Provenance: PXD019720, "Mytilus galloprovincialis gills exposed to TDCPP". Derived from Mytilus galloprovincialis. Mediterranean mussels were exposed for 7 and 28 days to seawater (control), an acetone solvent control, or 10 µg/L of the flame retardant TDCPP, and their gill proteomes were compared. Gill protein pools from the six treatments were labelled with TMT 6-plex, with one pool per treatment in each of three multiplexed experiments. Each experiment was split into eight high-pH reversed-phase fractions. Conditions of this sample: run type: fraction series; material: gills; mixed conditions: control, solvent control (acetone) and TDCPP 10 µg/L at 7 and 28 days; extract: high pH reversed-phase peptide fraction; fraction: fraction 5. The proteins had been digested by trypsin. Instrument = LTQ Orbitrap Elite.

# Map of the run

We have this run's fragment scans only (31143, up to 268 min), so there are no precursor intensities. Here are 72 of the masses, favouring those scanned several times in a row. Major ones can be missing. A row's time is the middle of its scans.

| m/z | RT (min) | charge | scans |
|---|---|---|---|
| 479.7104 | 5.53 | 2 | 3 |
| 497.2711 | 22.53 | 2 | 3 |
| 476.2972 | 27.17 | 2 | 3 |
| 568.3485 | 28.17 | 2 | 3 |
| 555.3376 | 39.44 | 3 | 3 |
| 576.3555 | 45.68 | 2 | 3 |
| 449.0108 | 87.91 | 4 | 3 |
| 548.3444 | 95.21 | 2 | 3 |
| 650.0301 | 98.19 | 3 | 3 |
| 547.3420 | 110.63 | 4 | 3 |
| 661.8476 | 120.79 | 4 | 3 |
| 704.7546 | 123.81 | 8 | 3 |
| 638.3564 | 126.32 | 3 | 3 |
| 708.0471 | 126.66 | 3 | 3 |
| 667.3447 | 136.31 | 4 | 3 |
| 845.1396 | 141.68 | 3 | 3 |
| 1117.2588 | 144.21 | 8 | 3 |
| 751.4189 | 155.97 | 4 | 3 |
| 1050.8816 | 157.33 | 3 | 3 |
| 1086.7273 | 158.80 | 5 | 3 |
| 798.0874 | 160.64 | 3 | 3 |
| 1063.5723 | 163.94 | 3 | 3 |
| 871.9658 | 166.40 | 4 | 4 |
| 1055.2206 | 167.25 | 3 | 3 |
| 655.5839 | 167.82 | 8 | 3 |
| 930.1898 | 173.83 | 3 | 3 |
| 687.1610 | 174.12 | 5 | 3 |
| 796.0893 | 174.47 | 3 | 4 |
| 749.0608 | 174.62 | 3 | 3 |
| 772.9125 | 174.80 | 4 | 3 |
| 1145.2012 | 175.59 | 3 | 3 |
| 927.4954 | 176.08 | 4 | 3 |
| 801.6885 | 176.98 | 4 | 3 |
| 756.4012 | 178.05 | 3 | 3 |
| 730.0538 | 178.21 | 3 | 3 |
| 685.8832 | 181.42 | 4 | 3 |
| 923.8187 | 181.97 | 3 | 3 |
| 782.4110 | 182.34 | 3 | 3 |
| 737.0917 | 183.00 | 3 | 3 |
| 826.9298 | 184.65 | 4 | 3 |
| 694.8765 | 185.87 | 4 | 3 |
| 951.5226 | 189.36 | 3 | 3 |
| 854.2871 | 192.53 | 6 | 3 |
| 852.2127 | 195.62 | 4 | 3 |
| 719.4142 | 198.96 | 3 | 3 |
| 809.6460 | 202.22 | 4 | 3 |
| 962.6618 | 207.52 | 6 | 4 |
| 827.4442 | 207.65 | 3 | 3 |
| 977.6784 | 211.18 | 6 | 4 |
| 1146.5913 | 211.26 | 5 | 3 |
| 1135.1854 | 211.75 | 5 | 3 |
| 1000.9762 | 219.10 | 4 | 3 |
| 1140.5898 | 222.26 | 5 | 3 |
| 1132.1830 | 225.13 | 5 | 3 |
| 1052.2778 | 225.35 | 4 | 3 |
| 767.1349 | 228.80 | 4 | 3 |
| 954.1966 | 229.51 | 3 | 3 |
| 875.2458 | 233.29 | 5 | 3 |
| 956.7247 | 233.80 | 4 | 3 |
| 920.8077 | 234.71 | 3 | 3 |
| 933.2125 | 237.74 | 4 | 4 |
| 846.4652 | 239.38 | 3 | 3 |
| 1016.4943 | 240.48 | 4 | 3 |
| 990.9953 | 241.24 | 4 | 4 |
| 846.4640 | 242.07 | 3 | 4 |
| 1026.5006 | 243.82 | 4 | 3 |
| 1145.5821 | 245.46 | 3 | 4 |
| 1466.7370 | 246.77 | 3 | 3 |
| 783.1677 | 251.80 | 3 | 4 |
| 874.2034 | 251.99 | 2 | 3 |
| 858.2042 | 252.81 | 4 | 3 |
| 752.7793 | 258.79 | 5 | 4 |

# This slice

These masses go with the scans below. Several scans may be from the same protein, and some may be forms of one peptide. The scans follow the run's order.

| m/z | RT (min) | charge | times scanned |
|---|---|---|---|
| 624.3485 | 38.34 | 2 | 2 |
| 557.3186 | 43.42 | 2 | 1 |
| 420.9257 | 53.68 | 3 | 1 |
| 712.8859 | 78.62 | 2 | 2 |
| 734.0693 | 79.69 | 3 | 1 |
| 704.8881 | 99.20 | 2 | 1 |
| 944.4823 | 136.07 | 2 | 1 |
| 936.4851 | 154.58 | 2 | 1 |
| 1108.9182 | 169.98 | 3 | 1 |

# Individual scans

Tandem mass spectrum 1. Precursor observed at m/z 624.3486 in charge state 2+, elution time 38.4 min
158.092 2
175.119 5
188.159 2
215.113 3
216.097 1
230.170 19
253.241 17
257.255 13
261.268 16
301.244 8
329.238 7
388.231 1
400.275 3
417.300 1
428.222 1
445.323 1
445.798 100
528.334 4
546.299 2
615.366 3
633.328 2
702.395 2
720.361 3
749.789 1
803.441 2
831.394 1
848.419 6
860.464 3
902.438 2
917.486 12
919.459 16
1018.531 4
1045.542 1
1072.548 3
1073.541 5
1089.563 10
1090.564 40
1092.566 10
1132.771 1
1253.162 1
Likeliest peptide: [+229.1629]-VAQSSTGGVGR (confidence 99%)
Explained peaks: 158.092 -> y1-NH3+; 175.119 -> y1+; 215.113 -> y2-NH3+; 216.097 -> internal TGG; 230.170 -> intact tag; 301.244 -> a1+; 329.238 -> b1+; 388.231 -> y4+; 400.275 -> b2+; 428.222 -> y5-NH3+; 528.334 -> b3+; 546.299 -> y6+; 615.366 -> b4+; 633.328 -> y7+; 702.395 -> b5+; 720.361 -> y8+; 803.441 -> b6+; 831.394 -> y9-NH3+; 848.419 -> y9+; 860.464 -> b7+; 902.438 -> y10-NH3+; 917.486 -> b8+; 919.459 -> y10+

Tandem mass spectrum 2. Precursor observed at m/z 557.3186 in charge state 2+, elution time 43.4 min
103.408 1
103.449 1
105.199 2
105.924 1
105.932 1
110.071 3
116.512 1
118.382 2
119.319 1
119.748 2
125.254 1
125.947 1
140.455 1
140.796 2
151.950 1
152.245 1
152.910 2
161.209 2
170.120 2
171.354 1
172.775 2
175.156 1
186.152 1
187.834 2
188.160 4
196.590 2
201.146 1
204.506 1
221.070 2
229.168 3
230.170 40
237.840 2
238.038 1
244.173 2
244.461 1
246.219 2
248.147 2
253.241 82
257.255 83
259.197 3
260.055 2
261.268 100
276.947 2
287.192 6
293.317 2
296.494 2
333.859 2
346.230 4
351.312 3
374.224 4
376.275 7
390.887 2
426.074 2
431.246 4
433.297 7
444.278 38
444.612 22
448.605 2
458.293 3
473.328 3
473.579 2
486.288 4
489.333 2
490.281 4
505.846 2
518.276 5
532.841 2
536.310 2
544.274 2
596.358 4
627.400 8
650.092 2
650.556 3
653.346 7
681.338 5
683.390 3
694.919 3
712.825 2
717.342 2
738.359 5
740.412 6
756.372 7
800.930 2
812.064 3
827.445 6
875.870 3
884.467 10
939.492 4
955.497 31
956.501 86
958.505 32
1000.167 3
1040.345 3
Likeliest peptide: [+229.1629]-GSGSYGK[+229.1629] (confidence 90%)
Explained peaks: 230.170 -> intact tag; 259.197 -> a1+; 287.192 -> b1+; 346.230 -> a2+; 374.224 -> b2+; 376.275 -> y1+; 431.246 -> b3+; 433.297 -> y2+; 490.281 -> a4+; 518.276 -> b4+; 596.358 -> y3+; 653.346 -> a5+; 681.338 -> b5+; 683.390 -> y4+; 738.359 -> b6+; 740.412 -> y5+; 827.445 -> y6+

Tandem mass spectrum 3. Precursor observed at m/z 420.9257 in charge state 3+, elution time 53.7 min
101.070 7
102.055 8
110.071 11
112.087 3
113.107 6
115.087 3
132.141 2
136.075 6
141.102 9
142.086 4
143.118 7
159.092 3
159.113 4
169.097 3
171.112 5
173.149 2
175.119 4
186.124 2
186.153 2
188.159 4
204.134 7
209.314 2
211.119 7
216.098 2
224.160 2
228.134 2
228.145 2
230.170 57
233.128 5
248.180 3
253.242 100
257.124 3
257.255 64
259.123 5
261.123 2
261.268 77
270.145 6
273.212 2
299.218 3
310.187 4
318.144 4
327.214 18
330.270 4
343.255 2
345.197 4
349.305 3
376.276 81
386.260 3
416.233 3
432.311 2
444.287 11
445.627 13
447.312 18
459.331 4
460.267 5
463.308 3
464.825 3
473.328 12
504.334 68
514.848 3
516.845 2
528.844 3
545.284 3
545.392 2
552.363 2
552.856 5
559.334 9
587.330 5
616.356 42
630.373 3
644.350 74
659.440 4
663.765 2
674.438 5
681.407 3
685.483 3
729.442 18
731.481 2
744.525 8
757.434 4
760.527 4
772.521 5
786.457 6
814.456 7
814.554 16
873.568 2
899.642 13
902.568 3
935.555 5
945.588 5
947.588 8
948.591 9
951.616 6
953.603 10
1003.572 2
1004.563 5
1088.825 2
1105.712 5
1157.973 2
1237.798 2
Likeliest peptide: VARPYGLGAK[+229.1629] (confidence 99%)
Explained peaks: 112.087 -> Imm-R-NH3; 136.075 -> Imm-Y; 143.118 -> a2+; 171.112 -> b2+; 224.160 -> y2++; 228.134 -> internal GLG; 230.170 -> intact tag; 299.218 -> a3+; 310.187 -> b3-NH3+; 318.144 -> internal PYG; 327.214 -> b3+; 376.276 -> y1+; 447.312 -> y2+; 504.334 -> y3+; 559.334 -> a5+; 587.330 -> b5+; 616.356 -> a6+; 644.350 -> b6+; 674.438 -> y5+; 729.442 -> a7+; 757.434 -> b7+; 786.457 -> a8+; 814.456 -> b8+

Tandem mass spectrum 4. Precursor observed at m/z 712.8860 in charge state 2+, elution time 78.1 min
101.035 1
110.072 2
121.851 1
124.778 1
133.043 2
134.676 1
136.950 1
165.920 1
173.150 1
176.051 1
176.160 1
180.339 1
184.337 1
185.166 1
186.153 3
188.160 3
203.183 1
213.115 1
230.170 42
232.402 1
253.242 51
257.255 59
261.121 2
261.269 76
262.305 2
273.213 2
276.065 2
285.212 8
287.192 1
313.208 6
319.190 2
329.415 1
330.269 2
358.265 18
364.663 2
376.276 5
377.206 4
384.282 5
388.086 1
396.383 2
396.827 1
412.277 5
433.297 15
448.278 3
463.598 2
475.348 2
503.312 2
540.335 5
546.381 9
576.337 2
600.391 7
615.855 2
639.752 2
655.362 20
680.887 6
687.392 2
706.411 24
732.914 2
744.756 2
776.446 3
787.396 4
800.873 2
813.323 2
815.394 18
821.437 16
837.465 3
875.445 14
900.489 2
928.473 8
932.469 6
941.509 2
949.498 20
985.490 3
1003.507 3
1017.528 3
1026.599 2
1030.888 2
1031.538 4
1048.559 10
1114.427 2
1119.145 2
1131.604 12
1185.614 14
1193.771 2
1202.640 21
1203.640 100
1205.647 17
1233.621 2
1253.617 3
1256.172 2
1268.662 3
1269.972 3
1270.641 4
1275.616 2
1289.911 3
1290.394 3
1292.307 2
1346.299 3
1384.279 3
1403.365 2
Likeliest peptide: [+229.1629]-M[+15.9949]VQDC[+57.0215]IGK[+229.1629] (confidence 80%) or [+229.1629]-M[+15.9949]VQDC[+57.0215]LGK[+229.1629] (confidence 20%)
Mass alone cannot separate the I and L versions.
Explained peaks for the first candidate: 133.043 -> Imm-C(cam); 230.170 -> intact tag; 358.265 -> y1-H2O+; 376.276 -> y1+; 377.206 -> b1+; 412.277 -> b2-CH4SO+; 433.297 -> y2+; 448.278 -> a2+; 540.335 -> b3-CH4SO+; 546.381 -> y3+; 576.337 -> a3+; 655.362 -> b4-CH4SO+; 680.887 -> precursor-CH4SO++; 706.411 -> y4+; 815.394 -> b5-CH4SO+; 821.437 -> y5+; 928.473 -> b6-CH4SO+; 932.469 -> y6-NH3+; 949.498 -> y6+; 1031.538 -> y7-NH3+; 1048.559 -> y7+

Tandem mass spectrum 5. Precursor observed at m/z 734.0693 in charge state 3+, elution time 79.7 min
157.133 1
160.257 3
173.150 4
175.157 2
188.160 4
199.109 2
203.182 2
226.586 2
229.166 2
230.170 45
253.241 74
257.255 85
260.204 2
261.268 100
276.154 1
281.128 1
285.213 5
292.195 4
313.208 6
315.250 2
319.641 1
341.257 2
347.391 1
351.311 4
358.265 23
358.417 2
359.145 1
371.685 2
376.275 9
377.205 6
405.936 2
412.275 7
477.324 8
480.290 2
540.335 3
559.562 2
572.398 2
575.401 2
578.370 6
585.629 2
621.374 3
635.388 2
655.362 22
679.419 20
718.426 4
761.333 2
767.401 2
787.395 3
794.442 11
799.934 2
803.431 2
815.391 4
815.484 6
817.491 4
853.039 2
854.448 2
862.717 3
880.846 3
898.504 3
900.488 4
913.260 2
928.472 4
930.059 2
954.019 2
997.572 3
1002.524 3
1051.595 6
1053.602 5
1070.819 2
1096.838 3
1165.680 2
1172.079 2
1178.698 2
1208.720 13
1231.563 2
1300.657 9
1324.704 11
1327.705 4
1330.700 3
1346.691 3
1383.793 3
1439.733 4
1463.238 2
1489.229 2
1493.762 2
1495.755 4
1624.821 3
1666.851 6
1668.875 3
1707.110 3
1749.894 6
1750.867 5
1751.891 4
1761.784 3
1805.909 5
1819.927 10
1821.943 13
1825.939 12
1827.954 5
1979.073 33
Likeliest peptide: [+229.1629]-M[+15.9949]VQDC[+57.0215]IGK[+229.1629]DTTTK[+229.1629] (confidence 90%)
Explained peaks: 230.170 -> intact tag; 358.265 -> y1-H2O+; 376.275 -> y1+; 377.205 -> b1+; 412.275 -> b2-CH4SO+; 477.324 -> y2+; 540.335 -> b3-CH4SO+; 578.370 -> y3+; 655.362 -> b4-CH4SO+; 679.419 -> y4+; 794.442 -> y5+; 815.391 -> b5-CH4SO+; 854.448 -> y11-NH3++; 928.472 -> b6-CH4SO+; 1208.720 -> y7+

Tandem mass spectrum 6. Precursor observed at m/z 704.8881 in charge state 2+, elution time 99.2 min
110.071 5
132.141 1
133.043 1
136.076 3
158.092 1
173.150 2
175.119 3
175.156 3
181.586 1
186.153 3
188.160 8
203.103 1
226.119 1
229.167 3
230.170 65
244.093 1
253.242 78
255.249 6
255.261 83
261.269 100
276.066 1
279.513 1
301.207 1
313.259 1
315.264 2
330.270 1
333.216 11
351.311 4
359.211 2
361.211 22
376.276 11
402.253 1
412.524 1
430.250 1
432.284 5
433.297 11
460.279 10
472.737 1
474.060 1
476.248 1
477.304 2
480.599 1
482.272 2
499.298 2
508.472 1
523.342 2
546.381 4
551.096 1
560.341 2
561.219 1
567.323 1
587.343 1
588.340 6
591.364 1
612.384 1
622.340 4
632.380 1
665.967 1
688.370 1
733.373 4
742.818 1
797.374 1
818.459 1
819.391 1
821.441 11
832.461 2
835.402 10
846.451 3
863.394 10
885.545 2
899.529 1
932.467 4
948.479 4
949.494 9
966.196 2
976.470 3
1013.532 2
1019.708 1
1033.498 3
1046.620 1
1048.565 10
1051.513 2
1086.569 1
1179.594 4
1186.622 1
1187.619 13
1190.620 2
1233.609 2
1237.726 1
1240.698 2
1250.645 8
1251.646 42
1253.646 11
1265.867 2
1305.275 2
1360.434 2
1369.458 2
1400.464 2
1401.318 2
Likeliest peptide: [+229.1629]-MVQDC[+57.0215]IGK[+229.1629] (confidence 80%) or [+229.1629]-MVQDC[+57.0215]LGK[+229.1629] (confidence 20%)
Mass alone cannot separate the I and L versions.
Explained peaks for the first candidate: 133.043 -> Imm-C(cam); 230.170 -> intact tag; 333.216 -> a1+; 361.211 -> b1+; 376.276 -> y1+; 432.284 -> a2+; 433.297 -> y2+; 460.279 -> b2+; 546.381 -> y3+; 560.341 -> a3+; 588.340 -> b3+; 821.441 -> y5+; 835.402 -> a5+; 863.394 -> b5+; 932.467 -> y6-NH3+; 948.479 -> a6+; 949.494 -> y6+; 976.470 -> b6+; 1033.498 -> b7+; 1048.565 -> y7+

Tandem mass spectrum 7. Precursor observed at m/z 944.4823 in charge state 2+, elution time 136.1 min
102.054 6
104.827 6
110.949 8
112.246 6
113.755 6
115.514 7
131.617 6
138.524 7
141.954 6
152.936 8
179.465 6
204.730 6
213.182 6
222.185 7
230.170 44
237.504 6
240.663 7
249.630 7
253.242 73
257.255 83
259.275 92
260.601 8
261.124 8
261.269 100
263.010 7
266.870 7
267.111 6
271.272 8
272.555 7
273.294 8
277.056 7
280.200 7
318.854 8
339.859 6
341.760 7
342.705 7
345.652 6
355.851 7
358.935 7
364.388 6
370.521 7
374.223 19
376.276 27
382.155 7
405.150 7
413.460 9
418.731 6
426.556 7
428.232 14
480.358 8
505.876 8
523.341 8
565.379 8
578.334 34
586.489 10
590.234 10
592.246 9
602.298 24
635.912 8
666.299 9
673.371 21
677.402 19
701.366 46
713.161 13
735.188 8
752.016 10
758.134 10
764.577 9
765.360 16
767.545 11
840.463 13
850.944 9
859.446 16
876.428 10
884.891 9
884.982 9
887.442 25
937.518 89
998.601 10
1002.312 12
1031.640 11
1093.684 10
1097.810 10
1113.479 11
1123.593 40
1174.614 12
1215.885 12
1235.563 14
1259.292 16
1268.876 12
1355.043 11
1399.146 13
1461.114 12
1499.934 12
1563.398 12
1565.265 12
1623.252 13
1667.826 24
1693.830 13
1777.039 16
Likeliest peptide: [+229.1629]-M[+15.9949]DSSVWPYVSDK[+229.1629] (confidence 99%)
Explained peaks: 230.170 -> intact tag; 376.276 -> y1+; 428.232 -> b2-CH4SO+; 578.334 -> y3+; 602.298 -> b4-CH4SO+; 666.299 -> b4+; 677.402 -> y4+; 701.366 -> b5-CH4SO+; 765.360 -> b5+; 840.463 -> y5+; 887.442 -> b6-CH4SO+; 937.518 -> y6+; 1123.593 -> y7+

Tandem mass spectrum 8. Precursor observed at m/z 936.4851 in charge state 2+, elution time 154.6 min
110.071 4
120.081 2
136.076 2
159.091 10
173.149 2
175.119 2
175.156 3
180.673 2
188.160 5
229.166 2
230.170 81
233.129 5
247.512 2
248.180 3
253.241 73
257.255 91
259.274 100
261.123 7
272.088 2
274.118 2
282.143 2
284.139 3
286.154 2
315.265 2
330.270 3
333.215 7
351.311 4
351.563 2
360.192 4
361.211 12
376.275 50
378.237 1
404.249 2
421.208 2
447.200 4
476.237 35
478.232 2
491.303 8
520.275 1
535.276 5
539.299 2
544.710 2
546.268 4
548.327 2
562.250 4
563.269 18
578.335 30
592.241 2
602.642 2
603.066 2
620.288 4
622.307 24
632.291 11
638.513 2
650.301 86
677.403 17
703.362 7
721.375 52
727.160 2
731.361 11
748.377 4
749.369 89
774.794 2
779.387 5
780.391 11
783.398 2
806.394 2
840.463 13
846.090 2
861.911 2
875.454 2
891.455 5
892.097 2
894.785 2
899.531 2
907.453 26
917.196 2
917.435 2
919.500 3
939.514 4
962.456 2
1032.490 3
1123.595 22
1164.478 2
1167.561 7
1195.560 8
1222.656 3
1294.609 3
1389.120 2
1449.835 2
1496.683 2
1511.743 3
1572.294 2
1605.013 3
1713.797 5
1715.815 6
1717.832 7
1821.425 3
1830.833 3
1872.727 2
Relative to scan 7, the neutral mass is about 15.99 Da lighter. The peaks in common include scan 7's y1+, y3+, y4+, y5+ and y7+. Shifted by that mass: scan 7's b4+ to 650.301, b5+ to 749.369.
Likeliest peptide: [+229.1629]-MDSSVWPYVSDK[+229.1629] (confidence 99%)
Explained peaks: 136.076 -> Imm-Y; 159.091 -> Imm-W; 230.170 -> intact tag; 233.129 -> internal PY-CO; 261.123 -> internal PY; 284.139 -> internal WP; 286.154 -> internal VW; 333.215 -> a1+; 360.192 -> internal PYV; 361.211 -> b1+; 376.275 -> y1+; 447.200 -> internal WPY; 476.237 -> b2+; 491.303 -> y2+; 535.276 -> a3+; 546.268 -> internal VWPY; 562.250 -> internal PYVSD; 563.269 -> b3+; 578.335 -> y3+; 622.307 -> a4+; 632.291 -> b4-H2O+; 650.301 -> b4+; 677.403 -> y4+; 721.375 -> a5+; 731.361 -> b5-H2O+; 749.369 -> b5+; 840.463 -> y5+; 917.435 -> b6-H2O+; 919.500 -> y6-H2O+; 1032.490 -> b7+; 1123.595 -> y7+; 1195.560 -> b8+; 1222.656 -> y8+; 1496.683 -> b11+; 1511.743 -> y11+

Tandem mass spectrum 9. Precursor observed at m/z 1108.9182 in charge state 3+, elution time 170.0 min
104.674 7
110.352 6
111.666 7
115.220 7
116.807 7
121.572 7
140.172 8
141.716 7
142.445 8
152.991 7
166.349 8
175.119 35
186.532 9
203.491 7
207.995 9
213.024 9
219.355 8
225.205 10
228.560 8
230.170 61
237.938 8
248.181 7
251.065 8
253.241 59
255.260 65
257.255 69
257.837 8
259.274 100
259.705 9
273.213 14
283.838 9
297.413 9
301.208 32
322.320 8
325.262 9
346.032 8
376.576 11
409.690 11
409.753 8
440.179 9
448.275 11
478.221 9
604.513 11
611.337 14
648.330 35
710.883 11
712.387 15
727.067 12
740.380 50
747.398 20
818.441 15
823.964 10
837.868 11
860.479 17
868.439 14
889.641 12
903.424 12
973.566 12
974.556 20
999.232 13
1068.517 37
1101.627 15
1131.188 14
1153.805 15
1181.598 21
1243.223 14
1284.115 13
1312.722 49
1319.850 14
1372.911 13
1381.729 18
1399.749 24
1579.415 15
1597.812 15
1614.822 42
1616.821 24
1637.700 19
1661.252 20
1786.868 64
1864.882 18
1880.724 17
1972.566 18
Likeliest peptide: [+229.1629]-AFYEQAEIK[+229.1629]GDNTSPNQLLVAVTSDR (confidence 99%)
Explained peaks: 175.119 -> y1+; 230.170 -> intact tag; 273.213 -> a1+; 301.208 -> b1+; 440.179 -> internal FYE; 448.275 -> b2+; 478.221 -> y4+; 611.337 -> b3+; 648.330 -> y6+; 712.387 -> a4+; 740.380 -> b4+; 747.398 -> y7+; 860.479 -> y8+; 868.439 -> b5+; 973.566 -> y9+; 1068.517 -> b7+; 1101.627 -> y10+; 1181.598 -> b8+; 1312.722 -> y12+; 1381.729 -> y13-H2O+; 1399.749 -> y13+; 1597.812 -> y15-NH3+

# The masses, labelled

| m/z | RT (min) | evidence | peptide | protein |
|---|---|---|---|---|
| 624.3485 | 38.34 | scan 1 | [+229.1629]-VAQSSTGGVGR | Tubulin polymerization-promoting protein family member 3 (A0A8B6EIH5) |
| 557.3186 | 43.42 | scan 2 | [+229.1629]-GSGSYGK[+229.1629] | Tubulin polymerization-promoting protein family member 3 (A0A8B6EIH5) |
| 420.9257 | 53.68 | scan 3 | VARPYGLGAK[+229.1629] | ATP synthase subunit gamma (A0A8B6GU32) |
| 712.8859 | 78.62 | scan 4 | [+229.1629]-M[+15.9949]VQDC[+57.0215]IGK[+229.1629] (I or L uncertain) | Tubulin polymerization-promoting protein family member 3 (A0A8B6EIH5) |
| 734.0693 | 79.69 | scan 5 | [+229.1629]-M[+15.9949]VQDC[+57.0215]IGK[+229.1629]DTTTK[+229.1629] | Tubulin polymerization-promoting protein family member 3 (A0A8B6EIH5) |
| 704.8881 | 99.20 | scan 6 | [+229.1629]-MVQDC[+57.0215]IGK[+229.1629] (I or L uncertain) | Tubulin polymerization-promoting protein family member 3 (A0A8B6EIH5) |
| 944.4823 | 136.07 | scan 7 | [+229.1629]-M[+15.9949]DSSVWPYVSDK[+229.1629] | Tubulin polymerization-promoting protein family member 3 (A0A8B6EIH5) |
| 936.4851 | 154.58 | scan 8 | [+229.1629]-MDSSVWPYVSDK[+229.1629] | Tubulin polymerization-promoting protein family member 3 (A0A8B6EIH5) |
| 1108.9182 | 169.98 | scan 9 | [+229.1629]-AFYEQAEIK[+229.1629]GDNTSPNQLLVAVTSDR | ATP synthase subunit gamma (A0A8B6GU32) |

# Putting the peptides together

- Scans 1, 2, 4, 5, 6, 7 and 8: 5 peptides of Tubulin polymerization-promoting protein family member 3 (MGAL_10B070910, A0A8B6EIH5). These scans cover residues 39-51, 54-65, 120-130 and 172-178 of its 179 residues.
- Scans 3 and 9: 2 peptides of ATP synthase subunit gamma (MGAL_10B036546, A0A8B6GU32). These scans cover residues 58-93 of its 289 residues.